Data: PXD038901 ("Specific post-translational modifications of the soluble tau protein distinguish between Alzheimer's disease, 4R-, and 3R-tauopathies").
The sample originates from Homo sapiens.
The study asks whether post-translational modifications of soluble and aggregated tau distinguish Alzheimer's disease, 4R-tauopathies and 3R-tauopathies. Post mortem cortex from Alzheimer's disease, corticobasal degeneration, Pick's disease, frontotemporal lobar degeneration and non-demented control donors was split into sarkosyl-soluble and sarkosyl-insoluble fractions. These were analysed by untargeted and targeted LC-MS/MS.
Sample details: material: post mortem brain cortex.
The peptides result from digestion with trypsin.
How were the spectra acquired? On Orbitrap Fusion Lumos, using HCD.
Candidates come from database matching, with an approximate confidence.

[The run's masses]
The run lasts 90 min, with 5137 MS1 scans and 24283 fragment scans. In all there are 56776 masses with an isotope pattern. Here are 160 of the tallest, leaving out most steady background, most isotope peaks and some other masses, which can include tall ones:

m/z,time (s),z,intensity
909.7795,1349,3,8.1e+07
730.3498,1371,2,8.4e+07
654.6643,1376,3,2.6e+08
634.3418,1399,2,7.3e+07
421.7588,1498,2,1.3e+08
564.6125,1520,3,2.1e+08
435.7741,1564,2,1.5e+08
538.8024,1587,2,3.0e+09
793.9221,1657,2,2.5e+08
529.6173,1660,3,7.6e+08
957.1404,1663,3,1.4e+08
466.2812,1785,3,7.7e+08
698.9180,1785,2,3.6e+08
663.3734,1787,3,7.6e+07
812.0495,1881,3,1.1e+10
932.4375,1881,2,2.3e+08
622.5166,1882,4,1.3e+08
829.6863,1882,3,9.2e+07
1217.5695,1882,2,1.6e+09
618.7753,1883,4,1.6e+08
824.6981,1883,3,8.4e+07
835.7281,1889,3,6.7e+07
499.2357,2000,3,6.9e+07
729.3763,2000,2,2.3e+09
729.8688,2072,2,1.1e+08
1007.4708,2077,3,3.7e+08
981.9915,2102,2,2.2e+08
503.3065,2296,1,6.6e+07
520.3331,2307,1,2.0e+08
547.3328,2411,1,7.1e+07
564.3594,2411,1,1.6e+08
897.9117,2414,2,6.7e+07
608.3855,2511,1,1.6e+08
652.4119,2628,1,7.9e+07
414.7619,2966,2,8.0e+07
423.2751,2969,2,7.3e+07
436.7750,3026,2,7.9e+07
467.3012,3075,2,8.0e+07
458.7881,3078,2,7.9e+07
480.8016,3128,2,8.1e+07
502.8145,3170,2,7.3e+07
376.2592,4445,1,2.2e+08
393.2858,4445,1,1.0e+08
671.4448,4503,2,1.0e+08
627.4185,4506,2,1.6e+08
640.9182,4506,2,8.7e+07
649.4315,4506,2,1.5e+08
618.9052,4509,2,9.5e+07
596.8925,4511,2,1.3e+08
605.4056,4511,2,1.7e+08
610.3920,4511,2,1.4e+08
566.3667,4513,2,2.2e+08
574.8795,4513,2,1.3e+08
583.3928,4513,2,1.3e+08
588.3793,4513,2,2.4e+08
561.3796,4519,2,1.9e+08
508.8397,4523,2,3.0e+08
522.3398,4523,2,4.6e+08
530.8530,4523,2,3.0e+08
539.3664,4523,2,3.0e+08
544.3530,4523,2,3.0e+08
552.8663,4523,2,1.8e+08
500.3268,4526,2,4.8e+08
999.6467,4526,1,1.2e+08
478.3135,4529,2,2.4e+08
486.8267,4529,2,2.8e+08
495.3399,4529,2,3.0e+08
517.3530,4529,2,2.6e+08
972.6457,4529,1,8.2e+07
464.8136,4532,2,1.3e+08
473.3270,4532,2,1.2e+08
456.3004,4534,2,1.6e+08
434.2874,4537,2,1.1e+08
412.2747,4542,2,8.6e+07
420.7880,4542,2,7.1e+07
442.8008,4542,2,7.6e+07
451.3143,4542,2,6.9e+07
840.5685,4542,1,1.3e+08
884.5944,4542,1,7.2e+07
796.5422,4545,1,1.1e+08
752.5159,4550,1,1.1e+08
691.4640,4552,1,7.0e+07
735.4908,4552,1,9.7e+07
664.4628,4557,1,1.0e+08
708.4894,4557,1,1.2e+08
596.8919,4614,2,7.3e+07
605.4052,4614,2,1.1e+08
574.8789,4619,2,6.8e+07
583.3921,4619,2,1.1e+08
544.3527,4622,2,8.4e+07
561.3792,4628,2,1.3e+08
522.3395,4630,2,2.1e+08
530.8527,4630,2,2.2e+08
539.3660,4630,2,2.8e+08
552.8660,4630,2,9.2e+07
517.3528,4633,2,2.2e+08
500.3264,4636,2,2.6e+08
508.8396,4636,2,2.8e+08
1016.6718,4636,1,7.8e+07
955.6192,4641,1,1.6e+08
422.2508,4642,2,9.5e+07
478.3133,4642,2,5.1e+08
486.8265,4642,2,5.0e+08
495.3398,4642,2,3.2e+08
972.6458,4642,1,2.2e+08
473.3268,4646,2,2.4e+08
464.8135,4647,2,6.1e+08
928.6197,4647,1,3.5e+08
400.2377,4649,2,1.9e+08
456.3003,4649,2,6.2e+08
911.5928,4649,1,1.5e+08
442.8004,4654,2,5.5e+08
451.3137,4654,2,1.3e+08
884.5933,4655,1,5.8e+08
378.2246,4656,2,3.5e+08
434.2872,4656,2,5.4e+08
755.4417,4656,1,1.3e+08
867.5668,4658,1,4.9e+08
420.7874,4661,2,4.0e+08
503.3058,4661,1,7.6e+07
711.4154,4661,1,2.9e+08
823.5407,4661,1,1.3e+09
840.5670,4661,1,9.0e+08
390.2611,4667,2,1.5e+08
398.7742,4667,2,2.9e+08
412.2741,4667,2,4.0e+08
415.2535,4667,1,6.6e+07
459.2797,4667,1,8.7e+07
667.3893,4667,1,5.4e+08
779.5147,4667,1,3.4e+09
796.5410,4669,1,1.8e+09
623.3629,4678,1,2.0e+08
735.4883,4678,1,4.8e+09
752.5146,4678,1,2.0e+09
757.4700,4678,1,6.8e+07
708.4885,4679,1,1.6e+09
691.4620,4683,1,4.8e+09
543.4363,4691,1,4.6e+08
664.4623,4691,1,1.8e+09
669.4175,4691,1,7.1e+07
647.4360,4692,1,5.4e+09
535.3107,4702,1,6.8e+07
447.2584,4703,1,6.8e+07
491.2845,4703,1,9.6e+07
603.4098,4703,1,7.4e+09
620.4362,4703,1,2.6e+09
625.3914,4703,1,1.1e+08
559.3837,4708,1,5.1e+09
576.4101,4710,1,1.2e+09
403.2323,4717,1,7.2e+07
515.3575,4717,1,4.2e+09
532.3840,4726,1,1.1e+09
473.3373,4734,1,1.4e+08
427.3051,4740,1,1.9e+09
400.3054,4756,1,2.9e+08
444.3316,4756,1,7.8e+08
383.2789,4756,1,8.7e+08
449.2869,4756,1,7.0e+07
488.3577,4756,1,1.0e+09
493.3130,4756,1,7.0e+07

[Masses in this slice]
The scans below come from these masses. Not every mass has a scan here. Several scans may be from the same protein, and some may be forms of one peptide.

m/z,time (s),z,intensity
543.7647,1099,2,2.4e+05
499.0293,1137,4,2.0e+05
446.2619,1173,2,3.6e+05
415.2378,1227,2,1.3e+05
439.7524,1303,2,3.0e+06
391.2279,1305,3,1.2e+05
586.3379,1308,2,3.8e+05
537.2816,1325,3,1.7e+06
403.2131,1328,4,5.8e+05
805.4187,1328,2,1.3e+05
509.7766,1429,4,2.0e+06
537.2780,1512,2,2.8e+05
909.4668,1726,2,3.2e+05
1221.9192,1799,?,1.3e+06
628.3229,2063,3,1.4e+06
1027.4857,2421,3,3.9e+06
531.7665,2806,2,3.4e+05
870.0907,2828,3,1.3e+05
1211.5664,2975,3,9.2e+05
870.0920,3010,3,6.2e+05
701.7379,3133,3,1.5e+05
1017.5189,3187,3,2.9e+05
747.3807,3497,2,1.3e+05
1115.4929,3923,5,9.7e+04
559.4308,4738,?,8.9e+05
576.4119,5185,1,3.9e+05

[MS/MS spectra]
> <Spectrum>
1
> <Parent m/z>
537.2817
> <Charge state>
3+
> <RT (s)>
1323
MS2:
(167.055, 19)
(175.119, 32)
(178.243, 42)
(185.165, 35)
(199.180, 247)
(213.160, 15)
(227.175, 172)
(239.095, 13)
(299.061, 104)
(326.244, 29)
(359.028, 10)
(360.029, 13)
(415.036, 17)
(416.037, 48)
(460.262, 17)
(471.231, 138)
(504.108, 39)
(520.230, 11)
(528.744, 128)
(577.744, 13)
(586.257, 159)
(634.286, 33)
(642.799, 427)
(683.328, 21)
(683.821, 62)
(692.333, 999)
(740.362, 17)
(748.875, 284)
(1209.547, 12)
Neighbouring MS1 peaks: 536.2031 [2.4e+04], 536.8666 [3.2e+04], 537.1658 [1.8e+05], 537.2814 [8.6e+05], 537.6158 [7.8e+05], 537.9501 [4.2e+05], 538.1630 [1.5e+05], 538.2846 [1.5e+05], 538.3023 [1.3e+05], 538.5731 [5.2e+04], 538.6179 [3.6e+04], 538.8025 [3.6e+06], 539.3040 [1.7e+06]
Top candidate: ILVLDDTNHERER 99%
Protein: 2',3'-cyclic-nucleotide 3'-phosphodiesterase (CNP, P09543)
Annotated peaks: 175.119 [y1]; 460.262 [y3]; 471.231 [y7^2+]; 528.744 [y8^2+]; 586.257 [y9^2+]; 642.799 [y10^2+]; 692.333 [y11^2+]; 748.875 [y12^2+]; 227.175 [b2]; 326.244 [b3]; 520.230 [y8-NH3^2+]; 577.744 [y9-NH3^2+]; 634.286 [y10-NH3^2+]; 683.328 [y11-H2O^2+]; 683.821 [y11-NH3^2+]; 740.362 [y12-NH3^2+]; 199.180 [a2]; 185.165 [internal LV-CO]; 213.160 [internal LV]

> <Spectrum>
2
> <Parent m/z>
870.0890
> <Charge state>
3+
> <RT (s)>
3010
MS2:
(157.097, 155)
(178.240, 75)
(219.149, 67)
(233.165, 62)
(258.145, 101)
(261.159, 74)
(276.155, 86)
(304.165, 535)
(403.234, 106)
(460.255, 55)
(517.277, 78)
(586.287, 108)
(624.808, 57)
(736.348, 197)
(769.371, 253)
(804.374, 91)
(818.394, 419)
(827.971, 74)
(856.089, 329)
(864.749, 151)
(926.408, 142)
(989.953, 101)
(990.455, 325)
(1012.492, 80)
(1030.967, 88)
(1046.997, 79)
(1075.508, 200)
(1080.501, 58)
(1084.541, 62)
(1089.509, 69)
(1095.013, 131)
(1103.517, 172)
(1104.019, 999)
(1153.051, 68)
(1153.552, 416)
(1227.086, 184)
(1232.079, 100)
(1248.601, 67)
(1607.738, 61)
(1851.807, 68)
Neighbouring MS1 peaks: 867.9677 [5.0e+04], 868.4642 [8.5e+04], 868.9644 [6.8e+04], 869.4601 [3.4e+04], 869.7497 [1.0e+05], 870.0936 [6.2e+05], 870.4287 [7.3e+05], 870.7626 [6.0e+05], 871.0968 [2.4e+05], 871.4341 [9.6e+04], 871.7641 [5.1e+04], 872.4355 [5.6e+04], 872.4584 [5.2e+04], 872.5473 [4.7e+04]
Top candidate: [+43.0058]-IFVGGIKEDTEEYNLRDYFEK 40%; anything else 60%
Protein: Heterogeneous nuclear ribonucleoprotein A3 (HNRNPA3, P51991), if the peptide is right
Annotated peaks: 276.155 [y2]; 586.287 [y4]; 1084.541 [y8]; 989.953 [y15^2+]; 1103.517 [y18^2+]; 1153.051 [y19^2+]; 157.097 [b1]; 304.165 [b2]; 403.234 [b3]; 460.255 [b4]; 517.277 [b5]; 258.145 [y2-H2O]; 1095.013 [y18-NH3^2+]

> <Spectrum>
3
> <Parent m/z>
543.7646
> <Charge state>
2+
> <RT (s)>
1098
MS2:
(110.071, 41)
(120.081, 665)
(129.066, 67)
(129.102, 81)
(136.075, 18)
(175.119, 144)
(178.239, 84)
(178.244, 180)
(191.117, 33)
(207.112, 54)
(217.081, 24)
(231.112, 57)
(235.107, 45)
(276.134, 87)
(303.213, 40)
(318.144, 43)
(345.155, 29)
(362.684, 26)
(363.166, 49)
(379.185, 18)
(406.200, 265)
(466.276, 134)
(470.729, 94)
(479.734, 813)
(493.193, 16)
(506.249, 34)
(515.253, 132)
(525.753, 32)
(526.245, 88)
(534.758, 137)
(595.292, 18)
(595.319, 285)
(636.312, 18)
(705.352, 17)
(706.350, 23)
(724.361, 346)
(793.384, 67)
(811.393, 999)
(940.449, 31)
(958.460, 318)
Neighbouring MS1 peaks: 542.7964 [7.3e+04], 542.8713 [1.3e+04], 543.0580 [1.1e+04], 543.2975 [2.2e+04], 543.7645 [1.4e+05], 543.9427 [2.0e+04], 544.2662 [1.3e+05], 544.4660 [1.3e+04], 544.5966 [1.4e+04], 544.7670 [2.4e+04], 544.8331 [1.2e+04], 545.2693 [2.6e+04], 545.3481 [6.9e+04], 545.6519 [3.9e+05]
Top candidate: GAFSEEYKR 99%
Protein: 2',3'-cyclic-nucleotide 3'-phosphodiesterase (CNP, P09543)
Annotated peaks: 175.119 [y1]; 303.213 [y2]; 466.276 [y3]; 595.319 [y4]; 724.361 [y5]; 362.684 [y5^2+]; 811.393 [y6]; 406.200 [y6^2+]; 958.460 [y7]; 479.734 [y7^2+]; 515.253 [y8^2+]; 129.066 [b2]; 276.134 [b3]; 363.166 [b4]; 706.350 [y5-H2O]; 793.384 [y6-H2O]; 940.449 [y7-H2O]; 470.729 [y7-H2O^2+]; 506.249 [y8-H2O^2+]; 345.155 [b4-H2O]; 534.758 [prec-H2O^2+]; 207.112 [internal FS-CO]; 217.081 [internal SE]; 235.107 [internal FS]; 493.193 [internal FSEE]; 120.081 [Imm-F]; 136.075 [Imm-Y]

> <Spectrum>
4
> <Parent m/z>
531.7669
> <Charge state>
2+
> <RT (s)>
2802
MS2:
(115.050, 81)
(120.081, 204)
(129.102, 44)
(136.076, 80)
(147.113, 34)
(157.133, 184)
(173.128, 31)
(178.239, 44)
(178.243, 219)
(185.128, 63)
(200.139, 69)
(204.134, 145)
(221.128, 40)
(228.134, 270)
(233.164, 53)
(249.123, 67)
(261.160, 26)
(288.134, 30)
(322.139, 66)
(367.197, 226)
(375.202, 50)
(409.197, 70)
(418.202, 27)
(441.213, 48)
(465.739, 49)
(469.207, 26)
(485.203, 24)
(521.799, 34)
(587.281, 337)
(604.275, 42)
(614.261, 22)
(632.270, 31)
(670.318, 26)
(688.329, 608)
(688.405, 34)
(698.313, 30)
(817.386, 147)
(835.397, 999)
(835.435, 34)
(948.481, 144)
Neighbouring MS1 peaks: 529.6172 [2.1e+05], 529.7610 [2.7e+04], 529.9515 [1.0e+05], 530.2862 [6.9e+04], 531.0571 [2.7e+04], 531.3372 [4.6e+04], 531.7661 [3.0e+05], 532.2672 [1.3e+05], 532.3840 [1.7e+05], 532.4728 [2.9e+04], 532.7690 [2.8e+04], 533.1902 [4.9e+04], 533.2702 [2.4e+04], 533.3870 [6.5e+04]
Top candidate: [+43.0058]-AIFTGYYGK 85%; anything else 15%
Protein: 2',3'-cyclic-nucleotide 3'-phosphodiesterase (CNP, P09543)
Annotated peaks: 147.113 [y1]; 204.134 [y2]; 367.197 [y3]; 587.281 [y5]; 688.329 [y6]; 835.397 [y7]; 418.202 [y7^2+]; 948.481 [y8]; 115.050 [b1]; 228.134 [b2]; 375.202 [b3]; 129.102 [y1-H2O]; 670.318 [y6-H2O]; 817.386 [y7-H2O]; 409.197 [y7-H2O^2+]; 465.739 [y8-H2O^2+]; 200.139 [a2]; 221.128 [internal FT-CO]; 233.164 [internal IF-CO]; 249.123 [internal FT]; 261.160 [internal IF]; 322.139 [internal TGY]; 469.207 [internal FTGY]; 485.203 [internal TGYY]; 120.081 [Imm-F]; 136.076 [Imm-Y]

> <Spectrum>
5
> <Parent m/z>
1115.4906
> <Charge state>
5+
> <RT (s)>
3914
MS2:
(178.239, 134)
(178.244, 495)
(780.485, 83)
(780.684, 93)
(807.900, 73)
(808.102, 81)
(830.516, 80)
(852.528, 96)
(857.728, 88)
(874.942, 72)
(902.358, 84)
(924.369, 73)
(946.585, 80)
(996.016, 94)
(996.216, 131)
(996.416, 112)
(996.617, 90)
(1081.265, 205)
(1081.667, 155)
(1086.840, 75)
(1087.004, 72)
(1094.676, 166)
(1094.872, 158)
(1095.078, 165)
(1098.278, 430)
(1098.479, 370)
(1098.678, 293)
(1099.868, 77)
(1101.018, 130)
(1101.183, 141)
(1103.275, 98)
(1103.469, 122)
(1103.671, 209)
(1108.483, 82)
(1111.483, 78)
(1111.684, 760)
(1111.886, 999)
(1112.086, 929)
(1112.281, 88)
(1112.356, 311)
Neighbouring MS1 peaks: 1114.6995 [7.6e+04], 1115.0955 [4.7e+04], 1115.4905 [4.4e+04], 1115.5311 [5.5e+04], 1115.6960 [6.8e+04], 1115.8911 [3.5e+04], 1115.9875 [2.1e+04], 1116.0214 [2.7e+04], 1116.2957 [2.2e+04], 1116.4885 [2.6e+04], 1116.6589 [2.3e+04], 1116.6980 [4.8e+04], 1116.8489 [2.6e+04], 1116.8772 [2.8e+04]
Top candidate: no confident match

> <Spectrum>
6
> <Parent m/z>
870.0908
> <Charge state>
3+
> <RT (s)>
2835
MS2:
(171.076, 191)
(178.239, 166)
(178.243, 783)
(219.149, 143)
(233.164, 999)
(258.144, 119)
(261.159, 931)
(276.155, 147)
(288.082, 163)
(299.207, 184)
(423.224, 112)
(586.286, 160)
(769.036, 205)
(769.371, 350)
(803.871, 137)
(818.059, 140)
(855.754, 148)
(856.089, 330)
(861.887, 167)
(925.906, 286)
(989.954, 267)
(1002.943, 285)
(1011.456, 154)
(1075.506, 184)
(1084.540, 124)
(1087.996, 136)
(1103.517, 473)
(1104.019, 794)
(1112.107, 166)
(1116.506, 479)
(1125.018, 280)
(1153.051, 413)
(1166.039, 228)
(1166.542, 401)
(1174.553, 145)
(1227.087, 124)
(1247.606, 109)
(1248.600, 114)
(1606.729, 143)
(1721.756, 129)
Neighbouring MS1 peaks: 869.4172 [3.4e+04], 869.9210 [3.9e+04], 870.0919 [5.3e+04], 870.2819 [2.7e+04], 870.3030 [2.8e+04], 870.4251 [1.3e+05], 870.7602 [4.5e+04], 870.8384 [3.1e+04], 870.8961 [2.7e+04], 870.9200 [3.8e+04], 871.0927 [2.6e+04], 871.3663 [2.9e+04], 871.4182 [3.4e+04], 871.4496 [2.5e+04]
Top candidate: IFVGGIK[+43.0058]EDTEEYNLRDYFEK 75%; [+43.0058]-IFVGGIKEDTEEYNLRDYFEK 10%; anything else 15%
Protein: Heterogeneous nuclear ribonucleoprotein A3 (HNRNPA3, P51991)
Annotated peaks (first sequence): 276.155 [y2]; 423.224 [y3]; 586.286 [y4]; 1084.540 [y8]; 1247.606 [y9]; 1606.729 [y12]; 803.871 [y12^2+]; 1721.756 [y13]; 925.906 [y14^2+]; 1011.456 [y15^2+]; 1125.018 [y18^2+]; 1174.553 [y19^2+]; 261.159 [b2]; 258.144 [y2-H2O]; 1002.943 [y15-NH3^2+]; 1087.996 [y17-NH3^2+]; 1116.506 [y18-NH3^2+]; 1166.039 [y19-NH3^2+]; 233.164 [a2]; 1166.542 [y19-NH3^2+ M+1]; 1248.600 [y9 M+1]

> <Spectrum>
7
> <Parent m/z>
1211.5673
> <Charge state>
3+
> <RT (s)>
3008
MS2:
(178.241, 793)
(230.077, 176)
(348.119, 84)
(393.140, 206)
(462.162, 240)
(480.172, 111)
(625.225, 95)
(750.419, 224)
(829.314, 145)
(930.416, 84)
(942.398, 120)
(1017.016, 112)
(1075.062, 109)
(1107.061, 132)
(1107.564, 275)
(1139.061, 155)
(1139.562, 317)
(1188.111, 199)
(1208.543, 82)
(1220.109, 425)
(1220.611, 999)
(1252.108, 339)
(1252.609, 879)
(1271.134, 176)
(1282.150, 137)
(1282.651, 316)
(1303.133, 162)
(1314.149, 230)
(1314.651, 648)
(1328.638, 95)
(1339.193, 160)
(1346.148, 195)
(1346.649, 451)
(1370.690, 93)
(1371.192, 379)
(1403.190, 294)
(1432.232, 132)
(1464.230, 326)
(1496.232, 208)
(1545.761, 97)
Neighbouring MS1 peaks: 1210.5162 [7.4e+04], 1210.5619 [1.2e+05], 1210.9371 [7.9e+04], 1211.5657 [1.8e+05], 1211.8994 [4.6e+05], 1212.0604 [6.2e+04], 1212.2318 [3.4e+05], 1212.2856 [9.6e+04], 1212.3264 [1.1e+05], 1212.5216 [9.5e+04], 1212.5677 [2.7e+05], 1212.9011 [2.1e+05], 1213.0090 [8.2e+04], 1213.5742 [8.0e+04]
Top candidate: NDYSYWLSTPEPM[+15.9949]PMSM[+15.9949]APITGENIRPFISR 45%; NDYSYWLSTPEPM[+15.9949]PM[+15.9949]SMAPITGENIRPFISR 40%; anything else 15%
Protein: Collagen alpha-1(IV) chain (COL4A1, P02462)
Annotated peaks (first sequence): 750.419 [y13^2+]; 1017.016 [y18^2+]; 1139.061 [y20^2+]; 1252.108 [y22^2+]; 1346.148 [y24^2+]; 230.077 [b2]; 393.140 [b3]; 480.172 [b4]; 829.314 [b6]; 942.398 [b7]; 1107.061 [y20-CH4SO^2+]; 1220.109 [y22-CH4SO^2+]; 1314.149 [y24-CH4SO^2+]; 462.162 [b4-H2O]; 625.225 [b5-H2O]; 1107.564 [y20-CH4SO^2+ M+1]; 1139.562 [y20^2+ M+1]; 1220.611 [y22-CH4SO^2+ M+1]; 1252.609 [y22^2+ M+1]; 1314.651 [y24-CH4SO^2+ M+1]; 1346.649 [y24^2+ M+1]

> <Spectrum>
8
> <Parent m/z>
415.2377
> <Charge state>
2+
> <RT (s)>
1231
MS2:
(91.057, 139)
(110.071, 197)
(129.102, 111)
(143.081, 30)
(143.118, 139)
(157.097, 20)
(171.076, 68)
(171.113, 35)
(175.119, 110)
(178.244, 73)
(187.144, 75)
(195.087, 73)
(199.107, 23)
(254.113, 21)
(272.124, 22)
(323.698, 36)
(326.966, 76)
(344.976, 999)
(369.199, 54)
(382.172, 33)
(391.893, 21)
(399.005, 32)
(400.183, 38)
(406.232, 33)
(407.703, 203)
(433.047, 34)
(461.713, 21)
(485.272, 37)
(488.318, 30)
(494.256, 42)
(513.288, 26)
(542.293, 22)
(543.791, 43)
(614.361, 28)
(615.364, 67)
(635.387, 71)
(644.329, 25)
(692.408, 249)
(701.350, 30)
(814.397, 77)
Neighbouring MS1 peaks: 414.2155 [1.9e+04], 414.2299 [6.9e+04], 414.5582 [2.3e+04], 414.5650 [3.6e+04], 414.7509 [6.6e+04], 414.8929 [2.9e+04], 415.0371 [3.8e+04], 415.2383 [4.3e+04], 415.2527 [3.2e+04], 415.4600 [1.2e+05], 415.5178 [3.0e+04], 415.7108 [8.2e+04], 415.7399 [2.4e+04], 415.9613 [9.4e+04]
Top candidate: HGFLVTR 95%
Protein: Collagen alpha-1(IV) chain (COL4A1, P02462)
Annotated peaks: 175.119 [y1]; 488.318 [y4]; 635.387 [y5]; 692.408 [y6]; 195.087 [b2]; 406.232 [prec-H2O^2+]; 110.071 [Imm-H]

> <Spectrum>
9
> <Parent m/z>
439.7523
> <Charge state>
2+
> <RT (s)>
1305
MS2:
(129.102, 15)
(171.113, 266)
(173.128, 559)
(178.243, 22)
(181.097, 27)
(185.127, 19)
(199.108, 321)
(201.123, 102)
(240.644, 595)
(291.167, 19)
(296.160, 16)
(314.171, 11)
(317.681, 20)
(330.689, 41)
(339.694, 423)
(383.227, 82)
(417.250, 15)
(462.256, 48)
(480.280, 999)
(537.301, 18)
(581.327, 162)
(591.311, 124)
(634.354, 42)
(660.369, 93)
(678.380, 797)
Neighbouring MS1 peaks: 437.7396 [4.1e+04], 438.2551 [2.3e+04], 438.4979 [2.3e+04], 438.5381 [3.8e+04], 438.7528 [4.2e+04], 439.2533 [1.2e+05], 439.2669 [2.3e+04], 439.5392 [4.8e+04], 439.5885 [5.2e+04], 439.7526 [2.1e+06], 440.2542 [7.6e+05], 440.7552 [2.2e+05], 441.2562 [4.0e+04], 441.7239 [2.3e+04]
Top candidate: LSPR[+10.0083]ETR[+10.0083] 80%; anything else 20%
Protein: Phostensin (PPP1R18, Q6NYC8) (or a close relative), if the peptide is right
Annotated peaks: 185.127 [y1]; 581.327 [y4]; 291.167 [y4^2+]; 678.380 [y5]; 339.694 [y5^2+]; 201.123 [b2]; 660.369 [y5-H2O]; 330.689 [y5-H2O^2+]; 173.128 [a2]; 296.160 [internal R[+10.0083]E]

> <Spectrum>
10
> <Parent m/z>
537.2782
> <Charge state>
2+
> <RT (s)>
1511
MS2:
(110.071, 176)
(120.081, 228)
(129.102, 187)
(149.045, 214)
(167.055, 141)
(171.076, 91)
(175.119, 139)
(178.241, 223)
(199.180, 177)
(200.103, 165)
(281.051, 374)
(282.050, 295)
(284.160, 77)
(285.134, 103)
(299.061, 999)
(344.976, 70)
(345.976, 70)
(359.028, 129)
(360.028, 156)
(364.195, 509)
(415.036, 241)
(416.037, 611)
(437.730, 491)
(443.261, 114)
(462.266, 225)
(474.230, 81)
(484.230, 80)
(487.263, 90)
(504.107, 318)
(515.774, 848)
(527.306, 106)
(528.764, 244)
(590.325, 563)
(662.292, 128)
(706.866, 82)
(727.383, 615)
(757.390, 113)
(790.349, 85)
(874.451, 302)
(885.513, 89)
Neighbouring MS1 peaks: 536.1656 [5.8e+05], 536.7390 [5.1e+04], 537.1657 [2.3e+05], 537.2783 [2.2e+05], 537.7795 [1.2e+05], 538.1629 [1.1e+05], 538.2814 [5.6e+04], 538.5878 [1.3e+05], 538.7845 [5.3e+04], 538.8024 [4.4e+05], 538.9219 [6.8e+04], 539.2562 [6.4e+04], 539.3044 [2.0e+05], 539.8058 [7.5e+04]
Top candidate: [+43.0058]-GVFHQTVSR 85%; anything else 15%
Protein: Collagen alpha-1(VI) chain (COL6A1, P12109)
Annotated peaks: 175.119 [y1]; 462.266 [y4]; 590.325 [y5]; 727.383 [y6]; 364.195 [y6^2+]; 874.451 [y7]; 437.730 [y7^2+]; 487.263 [y8^2+]; 200.103 [b2]; 484.230 [b4]; 528.764 [prec-NH3^2+]; 110.071 [Imm-H]; 120.081 [Imm-F]

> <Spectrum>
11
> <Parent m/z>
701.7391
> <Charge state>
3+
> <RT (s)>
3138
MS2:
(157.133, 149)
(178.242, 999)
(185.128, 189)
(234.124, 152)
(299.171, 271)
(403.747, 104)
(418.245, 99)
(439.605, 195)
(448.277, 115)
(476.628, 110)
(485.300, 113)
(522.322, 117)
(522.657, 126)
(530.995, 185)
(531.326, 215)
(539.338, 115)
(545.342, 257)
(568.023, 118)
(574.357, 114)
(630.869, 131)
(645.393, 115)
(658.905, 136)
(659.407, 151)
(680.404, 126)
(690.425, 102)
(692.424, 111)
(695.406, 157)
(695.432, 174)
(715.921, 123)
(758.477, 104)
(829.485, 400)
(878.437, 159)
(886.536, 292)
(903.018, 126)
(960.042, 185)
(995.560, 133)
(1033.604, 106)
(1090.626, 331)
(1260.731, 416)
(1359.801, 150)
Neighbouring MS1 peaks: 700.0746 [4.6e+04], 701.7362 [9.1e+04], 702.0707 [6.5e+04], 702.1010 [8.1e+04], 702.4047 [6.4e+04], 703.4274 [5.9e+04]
Top candidate: LANFGGLAVGLGFGALAEVAKK 99%
Protein: Atypical kinase COQ8A, mitochondrial (COQ8A, Q8NI60)
Annotated peaks: 574.357 [y5]; 645.393 [y6]; 758.477 [y7]; 886.536 [y9]; 1033.604 [y10]; 1090.626 [y11]; 1260.731 [y13]; 630.869 [y13^2+]; 1359.801 [y14]; 680.404 [y14^2+]; 715.921 [y15^2+]; 829.485 [y18^2+]; 903.018 [y19^2+]; 960.042 [y20^2+]; 995.560 [y21^2+]; 185.128 [b2]; 299.171 [b3]; 157.133 [a2]

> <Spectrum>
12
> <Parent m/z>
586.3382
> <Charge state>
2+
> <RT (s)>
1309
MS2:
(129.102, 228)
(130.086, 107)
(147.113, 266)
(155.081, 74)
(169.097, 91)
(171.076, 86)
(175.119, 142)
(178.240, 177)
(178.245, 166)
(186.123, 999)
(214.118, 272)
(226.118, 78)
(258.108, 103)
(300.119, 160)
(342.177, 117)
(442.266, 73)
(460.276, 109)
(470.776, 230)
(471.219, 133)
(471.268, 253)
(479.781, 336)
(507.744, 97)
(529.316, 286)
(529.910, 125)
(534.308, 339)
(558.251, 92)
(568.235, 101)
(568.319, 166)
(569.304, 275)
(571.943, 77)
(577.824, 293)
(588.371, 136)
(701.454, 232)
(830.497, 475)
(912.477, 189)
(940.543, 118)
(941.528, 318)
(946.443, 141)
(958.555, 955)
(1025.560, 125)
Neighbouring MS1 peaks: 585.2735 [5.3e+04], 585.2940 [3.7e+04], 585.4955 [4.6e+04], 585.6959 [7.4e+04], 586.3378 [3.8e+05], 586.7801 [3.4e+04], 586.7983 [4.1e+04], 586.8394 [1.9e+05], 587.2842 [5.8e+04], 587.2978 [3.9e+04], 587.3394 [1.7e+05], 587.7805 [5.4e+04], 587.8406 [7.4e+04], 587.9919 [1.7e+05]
Top candidate: NVQELKEAIK 99%
Protein: Collagen alpha-1(VI) chain (COL6A1, P12109)
Annotated peaks: 147.113 [y1]; 460.276 [y4]; 588.371 [y5]; 701.454 [y6]; 830.497 [y7]; 958.555 [y8]; 479.781 [y8^2+]; 529.316 [y9^2+]; 214.118 [b2]; 342.177 [b3]; 471.219 [b4]; 912.477 [b8]; 1025.560 [b9]; 129.102 [y1-H2O]; 130.086 [y1-NH3]; 442.266 [y4-H2O]; 940.543 [y8-H2O]; 941.528 [y8-NH3]; 470.776 [y8-H2O^2+]; 471.268 [y8-NH3^2+]; 186.123 [a2]; 577.824 [prec-NH3^2+]; 258.108 [internal QE]

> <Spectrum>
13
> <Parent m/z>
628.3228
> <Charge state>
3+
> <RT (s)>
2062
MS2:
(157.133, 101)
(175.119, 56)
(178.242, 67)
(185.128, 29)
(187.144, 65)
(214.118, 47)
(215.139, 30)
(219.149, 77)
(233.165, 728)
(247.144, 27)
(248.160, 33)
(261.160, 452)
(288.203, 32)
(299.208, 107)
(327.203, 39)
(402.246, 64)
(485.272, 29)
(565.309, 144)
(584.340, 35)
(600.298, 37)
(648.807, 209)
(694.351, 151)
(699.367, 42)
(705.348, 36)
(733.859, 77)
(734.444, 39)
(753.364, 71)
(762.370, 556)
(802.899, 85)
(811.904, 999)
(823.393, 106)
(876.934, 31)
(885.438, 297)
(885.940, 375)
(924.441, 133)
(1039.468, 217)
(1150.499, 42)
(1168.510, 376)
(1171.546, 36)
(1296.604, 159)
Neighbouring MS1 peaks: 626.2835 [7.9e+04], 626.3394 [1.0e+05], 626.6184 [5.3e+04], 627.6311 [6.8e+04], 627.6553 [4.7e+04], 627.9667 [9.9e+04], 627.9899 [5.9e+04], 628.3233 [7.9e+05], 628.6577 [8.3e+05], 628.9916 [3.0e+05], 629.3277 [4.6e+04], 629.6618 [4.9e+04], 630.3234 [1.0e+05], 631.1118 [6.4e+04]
Top candidate: IFVGGIKEDTEEYNLR 99%
Protein: Heterogeneous nuclear ribonucleoprotein A3 (HNRNPA3, P51991)
Annotated peaks: 175.119 [y1]; 288.203 [y2]; 402.246 [y3]; 565.309 [y4]; 694.351 [y5]; 823.393 [y6]; 924.441 [y7]; 1039.468 [y8]; 1168.510 [y9]; 1296.604 [y10]; 648.807 [y10^2+]; 705.348 [y11^2+]; 733.859 [y12^2+]; 762.370 [y13^2+]; 811.904 [y14^2+]; 885.438 [y15^2+]; 261.160 [b2]; 1150.499 [y9-H2O]; 753.364 [y13-H2O^2+]; 802.899 [y14-H2O^2+]; 233.165 [a2]; 214.118 [internal VGG]; 219.149 [internal FV-CO]; 247.144 [internal FV]; 299.208 [internal GIK]; 327.203 [internal VGGI]; 885.940 [y15^2+ M+1]

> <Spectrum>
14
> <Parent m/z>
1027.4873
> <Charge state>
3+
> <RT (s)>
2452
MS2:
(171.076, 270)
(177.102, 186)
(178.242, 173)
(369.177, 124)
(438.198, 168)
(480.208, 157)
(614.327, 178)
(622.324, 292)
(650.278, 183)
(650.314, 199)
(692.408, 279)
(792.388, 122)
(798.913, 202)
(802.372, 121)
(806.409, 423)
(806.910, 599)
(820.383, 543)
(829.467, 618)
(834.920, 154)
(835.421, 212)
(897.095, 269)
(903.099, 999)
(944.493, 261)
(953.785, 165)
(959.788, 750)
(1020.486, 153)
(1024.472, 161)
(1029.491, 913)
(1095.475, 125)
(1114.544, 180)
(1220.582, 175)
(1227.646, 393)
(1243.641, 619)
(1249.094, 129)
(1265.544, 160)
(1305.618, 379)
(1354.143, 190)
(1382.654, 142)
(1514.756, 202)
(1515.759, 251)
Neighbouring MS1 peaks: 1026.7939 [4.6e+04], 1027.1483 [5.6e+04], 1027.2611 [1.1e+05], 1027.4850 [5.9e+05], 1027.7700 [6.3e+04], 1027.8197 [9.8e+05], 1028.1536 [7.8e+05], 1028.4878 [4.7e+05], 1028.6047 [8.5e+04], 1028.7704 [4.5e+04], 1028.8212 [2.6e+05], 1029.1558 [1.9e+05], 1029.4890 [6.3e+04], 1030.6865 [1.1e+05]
Top candidate: GFP[+15.9949]GPP[+15.9949]GPDGLP[+15.9949]GSMGPP[+15.9949]GTP[+15.9949]SVDHGFLVTR 35%; anything else 65%
Protein: Collagen alpha-1(IV) chain (COL4A1, P02462), if the peptide is right
Annotated peaks: 692.408 [y6]; 829.467 [y7]; 944.493 [y8]; 1243.641 [y11]; 622.324 [y11^2+]; 1514.756 [y14]; 806.409 [y15^2+]; 834.920 [y16^2+]; 1024.472 [b11]; 1020.486 [y20-NH3^2+]; 177.102 [a2]; 369.177 [internal PP[+15.9949]GT]; 438.198 [internal P[+15.9949]GPP[+15.9949]G]; 480.208 [internal PP[+15.9949]GPD]; 806.910 [y15^2+ M+1]; 835.421 [y16^2+ M+1]; 1515.759 [y14 M+1]

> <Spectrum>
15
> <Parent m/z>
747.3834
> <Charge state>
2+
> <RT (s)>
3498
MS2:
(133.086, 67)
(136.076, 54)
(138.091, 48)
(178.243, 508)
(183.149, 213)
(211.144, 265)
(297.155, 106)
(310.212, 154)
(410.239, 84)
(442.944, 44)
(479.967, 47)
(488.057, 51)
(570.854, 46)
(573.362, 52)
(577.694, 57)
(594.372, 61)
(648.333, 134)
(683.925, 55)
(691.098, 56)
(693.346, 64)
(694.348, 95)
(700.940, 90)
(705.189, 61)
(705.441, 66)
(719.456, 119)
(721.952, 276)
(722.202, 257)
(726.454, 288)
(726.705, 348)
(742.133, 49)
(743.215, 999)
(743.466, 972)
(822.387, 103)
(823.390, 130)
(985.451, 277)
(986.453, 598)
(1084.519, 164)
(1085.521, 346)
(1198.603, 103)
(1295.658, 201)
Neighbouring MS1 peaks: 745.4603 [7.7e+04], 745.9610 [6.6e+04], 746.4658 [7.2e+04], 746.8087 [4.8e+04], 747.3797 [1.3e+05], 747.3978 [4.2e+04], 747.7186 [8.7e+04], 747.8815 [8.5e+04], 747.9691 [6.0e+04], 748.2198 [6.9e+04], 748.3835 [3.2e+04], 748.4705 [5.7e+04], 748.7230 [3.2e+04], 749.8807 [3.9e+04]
Top candidate: [+43.0058]-GVPLVYEAFNWR 35%; anything else 65%
Protein: Phosphoenolpyruvate carboxykinase [GTP], mitochondrial (PCK2, Q16822), if the peptide is right
Annotated peaks: 693.346 [y5]; 822.387 [y6]; 985.451 [y7]; 1084.519 [y8]; 297.155 [b3]; 410.239 [b4]; 136.076 [Imm-Y]

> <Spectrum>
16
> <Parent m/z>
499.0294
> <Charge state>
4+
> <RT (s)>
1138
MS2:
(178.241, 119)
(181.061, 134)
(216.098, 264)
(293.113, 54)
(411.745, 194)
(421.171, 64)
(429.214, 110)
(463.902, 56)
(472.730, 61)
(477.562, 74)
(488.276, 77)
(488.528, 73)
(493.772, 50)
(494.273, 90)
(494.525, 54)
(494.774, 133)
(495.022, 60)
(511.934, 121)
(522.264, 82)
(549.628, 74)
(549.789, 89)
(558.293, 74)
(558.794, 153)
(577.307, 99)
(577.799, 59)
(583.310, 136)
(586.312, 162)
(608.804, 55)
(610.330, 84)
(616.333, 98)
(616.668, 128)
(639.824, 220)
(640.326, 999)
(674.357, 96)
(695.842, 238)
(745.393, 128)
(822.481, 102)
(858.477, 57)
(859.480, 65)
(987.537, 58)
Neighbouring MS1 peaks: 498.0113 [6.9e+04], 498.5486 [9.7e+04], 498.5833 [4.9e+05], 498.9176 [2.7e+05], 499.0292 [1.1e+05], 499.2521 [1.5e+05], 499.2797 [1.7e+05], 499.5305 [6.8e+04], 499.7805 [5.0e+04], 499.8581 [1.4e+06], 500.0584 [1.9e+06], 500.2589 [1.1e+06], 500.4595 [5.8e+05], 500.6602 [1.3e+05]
Top candidate: [+43.0058]-RAVSREDSVKPGAHLTVK 25%; anything else 75%
Protein: Heterogeneous nuclear ribonucleoprotein A3 (HNRNPA3, P51991), if the peptide is right
Annotated peaks: 822.481 [y8]; 411.745 [y8^2+]; 429.214 [b7^2+]; 472.730 [b8^2+]; 522.264 [b9^2+]; 586.312 [b10^2+]; 511.934 [b14^3+]; 549.628 [b15^3+]; 583.310 [b16^3+]; 616.333 [b17^3+]; 577.307 [b10-H2O^2+]; 577.799 [b10-NH3^2+]; 494.525 [prec-H2O^4+]; 494.774 [prec-NH3^4+]; 495.022 [prec-NH3^4+ M+1]; 616.668 [b17^3+ M+1]

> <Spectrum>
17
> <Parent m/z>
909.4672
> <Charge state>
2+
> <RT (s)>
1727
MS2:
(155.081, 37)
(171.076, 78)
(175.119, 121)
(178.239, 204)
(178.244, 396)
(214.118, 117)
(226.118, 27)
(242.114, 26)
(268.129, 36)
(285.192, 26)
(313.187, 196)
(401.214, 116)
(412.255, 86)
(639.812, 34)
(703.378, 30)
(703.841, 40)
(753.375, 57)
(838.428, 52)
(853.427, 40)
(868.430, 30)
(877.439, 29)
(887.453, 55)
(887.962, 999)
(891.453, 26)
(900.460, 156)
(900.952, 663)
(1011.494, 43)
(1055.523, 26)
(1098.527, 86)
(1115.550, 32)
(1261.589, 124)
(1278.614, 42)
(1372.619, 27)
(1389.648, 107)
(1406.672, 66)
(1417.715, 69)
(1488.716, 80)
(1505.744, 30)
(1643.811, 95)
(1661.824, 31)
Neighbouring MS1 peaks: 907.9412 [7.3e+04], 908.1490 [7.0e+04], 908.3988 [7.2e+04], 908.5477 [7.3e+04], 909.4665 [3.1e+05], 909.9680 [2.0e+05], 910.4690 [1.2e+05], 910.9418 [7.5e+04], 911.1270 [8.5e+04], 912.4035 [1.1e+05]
Top candidate: [+43.0058]-VAVVQYSGTGQQRPER 80%; anything else 20%
Protein: Collagen alpha-1(VI) chain (COL6A1, P12109), if the peptide is right
Annotated peaks: 175.119 [y1]; 401.214 [y3]; 1115.550 [y10]; 1278.614 [y11]; 639.812 [y11^2+]; 1406.672 [y12]; 703.841 [y12^2+]; 1505.744 [y13]; 753.375 [y13^2+]; 838.428 [y15^2+]; 214.118 [b2]; 313.187 [b3]; 412.255 [b4]; 703.378 [b6]; 1417.715 [b13]; 1643.811 [b15]; 853.427 [y7-NH3]; 1011.494 [y9-NH3]; 1098.527 [y10-NH3]; 1261.589 [y11-NH3]; 1389.648 [y12-NH3]; 1488.716 [y13-NH3]; 285.192 [a3]; 900.460 [prec-H2O^2+]; 900.952 [prec-NH3^2+]

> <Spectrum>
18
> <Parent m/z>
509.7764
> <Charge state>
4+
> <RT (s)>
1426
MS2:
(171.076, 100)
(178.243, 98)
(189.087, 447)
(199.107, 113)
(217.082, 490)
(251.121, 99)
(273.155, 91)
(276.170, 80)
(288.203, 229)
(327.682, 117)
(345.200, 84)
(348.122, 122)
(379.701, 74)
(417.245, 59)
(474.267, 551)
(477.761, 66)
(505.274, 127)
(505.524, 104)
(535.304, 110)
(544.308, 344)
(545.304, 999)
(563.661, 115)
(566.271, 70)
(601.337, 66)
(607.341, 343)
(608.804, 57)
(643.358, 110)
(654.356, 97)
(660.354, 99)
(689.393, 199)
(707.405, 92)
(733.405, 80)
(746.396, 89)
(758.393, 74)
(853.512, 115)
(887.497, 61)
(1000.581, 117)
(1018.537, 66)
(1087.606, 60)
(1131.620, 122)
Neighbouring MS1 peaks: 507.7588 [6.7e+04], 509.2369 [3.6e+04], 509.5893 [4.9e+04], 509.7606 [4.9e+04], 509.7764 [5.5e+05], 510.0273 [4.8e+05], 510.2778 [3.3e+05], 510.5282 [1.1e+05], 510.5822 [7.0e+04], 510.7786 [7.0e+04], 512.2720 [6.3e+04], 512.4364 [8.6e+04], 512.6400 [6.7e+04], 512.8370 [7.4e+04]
Top candidate: no confident match

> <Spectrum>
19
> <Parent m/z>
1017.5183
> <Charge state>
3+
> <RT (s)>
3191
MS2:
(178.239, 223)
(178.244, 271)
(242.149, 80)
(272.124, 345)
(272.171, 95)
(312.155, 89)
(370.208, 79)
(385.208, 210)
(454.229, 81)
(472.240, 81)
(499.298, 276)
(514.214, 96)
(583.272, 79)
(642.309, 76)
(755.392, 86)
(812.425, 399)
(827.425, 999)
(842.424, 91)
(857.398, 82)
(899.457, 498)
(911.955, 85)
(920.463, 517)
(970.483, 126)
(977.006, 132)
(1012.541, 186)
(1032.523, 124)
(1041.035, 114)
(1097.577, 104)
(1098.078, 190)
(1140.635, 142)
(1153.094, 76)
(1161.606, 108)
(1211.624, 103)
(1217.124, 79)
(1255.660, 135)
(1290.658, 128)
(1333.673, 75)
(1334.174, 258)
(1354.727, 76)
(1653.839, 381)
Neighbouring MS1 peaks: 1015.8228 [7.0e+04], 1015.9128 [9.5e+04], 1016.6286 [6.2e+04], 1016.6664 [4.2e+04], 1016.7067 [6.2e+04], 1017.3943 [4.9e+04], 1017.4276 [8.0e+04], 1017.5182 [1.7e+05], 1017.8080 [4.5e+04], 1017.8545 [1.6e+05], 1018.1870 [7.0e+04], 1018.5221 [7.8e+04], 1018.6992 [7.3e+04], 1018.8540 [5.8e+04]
Top candidate: [+43.0058]-VELSEQQLQLWPSDVDKLSPTDNLPR 90%
Protein: 2',3'-cyclic-nucleotide 3'-phosphodiesterase (CNP, P09543)
Annotated peaks: 272.171 [y2]; 499.298 [y4]; 812.425 [y7]; 899.457 [y8]; 1012.541 [y9]; 1140.635 [y10]; 1255.660 [y11]; 1354.727 [y12]; 1653.839 [y15]; 827.425 [y15^2+]; 920.463 [y16^2+]; 977.006 [y17^2+]; 1041.035 [y18^2+]; 1097.577 [y19^2+]; 1161.606 [y20^2+]; 272.124 [b2]; 385.208 [b3]; 472.240 [b4]; 857.398 [b7]; 970.483 [b8]; 1211.624 [b10]; 911.955 [y16-NH3^2+]; 1032.523 [y18-NH3^2+]; 1153.094 [y20-NH3^2+]; 1217.124 [y21-NH3^2+]; 454.229 [b4-H2O]; 583.272 [b5-H2O]; 242.149 [internal QL]; 370.208 [internal QQL]; 514.214 [internal PSDVD]; 642.309 [internal PSDVDK]; 1098.078 [y19^2+ M+1]

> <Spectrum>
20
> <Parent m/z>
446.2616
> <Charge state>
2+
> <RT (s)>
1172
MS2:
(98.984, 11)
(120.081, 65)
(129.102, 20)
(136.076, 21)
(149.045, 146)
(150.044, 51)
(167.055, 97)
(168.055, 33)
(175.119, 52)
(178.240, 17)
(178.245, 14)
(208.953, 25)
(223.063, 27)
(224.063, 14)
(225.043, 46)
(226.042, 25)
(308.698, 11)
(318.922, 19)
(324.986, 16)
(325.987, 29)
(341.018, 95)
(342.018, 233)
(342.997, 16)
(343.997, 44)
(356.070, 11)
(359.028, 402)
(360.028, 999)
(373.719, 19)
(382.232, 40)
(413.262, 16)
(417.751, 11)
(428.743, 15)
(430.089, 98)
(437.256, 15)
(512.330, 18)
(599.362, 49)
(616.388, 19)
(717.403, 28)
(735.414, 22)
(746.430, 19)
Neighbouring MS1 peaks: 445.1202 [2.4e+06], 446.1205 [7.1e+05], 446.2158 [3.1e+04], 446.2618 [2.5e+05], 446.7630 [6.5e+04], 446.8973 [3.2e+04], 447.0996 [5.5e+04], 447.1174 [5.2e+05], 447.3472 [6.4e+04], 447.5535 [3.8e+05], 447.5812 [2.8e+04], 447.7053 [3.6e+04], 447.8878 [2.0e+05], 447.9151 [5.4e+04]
Top candidate: GAFSVVRR 90%
Protein: Calcium/calmodulin-dependent protein kinase type II subunit alpha (CAMK2A, Q9UQM7) (or a close relative)
Annotated peaks: 175.119 [y1]; 616.388 [y5]; 308.698 [y5^2+]; 382.232 [y6^2+]; 417.751 [y7^2+]; 717.403 [b7]; 413.262 [y3-NH3]; 512.330 [y4-NH3]; 599.362 [y5-NH3]; 746.430 [y6-NH3]; 373.719 [y6-NH3^2+]; 437.256 [prec-H2O^2+]; 120.081 [Imm-F]

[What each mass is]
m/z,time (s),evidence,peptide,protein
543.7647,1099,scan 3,GAFSEEYKR,CNP
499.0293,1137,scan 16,[+43.0058]-RAVSREDSVKPGAHLTVK (only a guess),"HNRNPA3, if the peptide is right"
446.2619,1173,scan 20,GAFSVVRR,CAMK2A (or a close relative)
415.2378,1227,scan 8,HGFLVTR,COL4A1
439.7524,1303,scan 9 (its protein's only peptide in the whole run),LSPR[+10.0083]ETR[+10.0083] (uncertain),"PPP1R18 (or a close relative), if the peptide is right (rests on one peptide)"
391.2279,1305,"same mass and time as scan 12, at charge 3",NVQELKEAIK,COL6A1
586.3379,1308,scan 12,NVQELKEAIK,COL6A1
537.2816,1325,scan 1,ILVLDDTNHERER,CNP
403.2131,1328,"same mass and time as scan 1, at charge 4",ILVLDDTNHERER,CNP
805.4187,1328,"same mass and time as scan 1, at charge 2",ILVLDDTNHERER,CNP
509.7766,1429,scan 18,unassigned,-
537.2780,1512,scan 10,[+43.0058]-GVFHQTVSR,COL6A1
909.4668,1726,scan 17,[+43.0058]-VAVVQYSGTGQQRPER (uncertain),"COL6A1, if the peptide is right"
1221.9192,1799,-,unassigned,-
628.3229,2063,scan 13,IFVGGIKEDTEEYNLR,HNRNPA3
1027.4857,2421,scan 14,GFP[+15.9949]GPP[+15.9949]GPDGLP[+15.9949]GSMGPP[+15.9949]GTP[+15.9949]SVDHGFLVTR (only a guess),"COL4A1, if the peptide is right"
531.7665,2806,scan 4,[+43.0058]-AIFTGYYGK,CNP
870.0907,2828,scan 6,IFVGGIK[+43.0058]EDTEEYNLRDYFEK (site uncertain),HNRNPA3
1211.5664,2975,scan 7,NDYSYWLSTPEPM[+15.9949]PMSM[+15.9949]APITGENIRPFISR (site uncertain),COL4A1
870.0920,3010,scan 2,[+43.0058]-IFVGGIKEDTEEYNLRDYFEK (only a guess),"HNRNPA3, if the peptide is right"
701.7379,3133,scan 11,LANFGGLAVGLGFGALAEVAKK,COQ8A
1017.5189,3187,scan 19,[+43.0058]-VELSEQQLQLWPSDVDKLSPTDNLPR,CNP
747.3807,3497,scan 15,[+43.0058]-GVPLVYEAFNWR (only a guess),"PCK2, if the peptide is right"
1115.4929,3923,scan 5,unassigned,-
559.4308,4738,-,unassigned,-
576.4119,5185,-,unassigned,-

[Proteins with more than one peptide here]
- Scans 1, 3, 4 and 19: 4 peptides of 2',3'-cyclic-nucleotide 3'-phosphodiesterase (CNP, P09543). These scans cover residues 94-102, 118-130, 300-325 and 392-400 of its 421 residues.
- Scans 6 and 13: 2 peptides of Heterogeneous nuclear ribonucleoprotein A3 (HNRNPA3, P51991). These scans cover residues 128-148 of its 378 residues. Scans 2 and 16 may belong here too.
- Scans 7 and 8: 2 peptides of Collagen alpha-1(IV) chain (COL4A1, P02462). These scans cover residues 1444-1450 and 1517-1547 of its 1669 residues. Scan 14 may belong here too.
- Scans 10 and 12: 2 peptides of Collagen alpha-1(VI) chain (COL6A1, P12109). These scans cover residues 683-692 and 1015-1023 of its 1028 residues. Scan 17 may belong here too.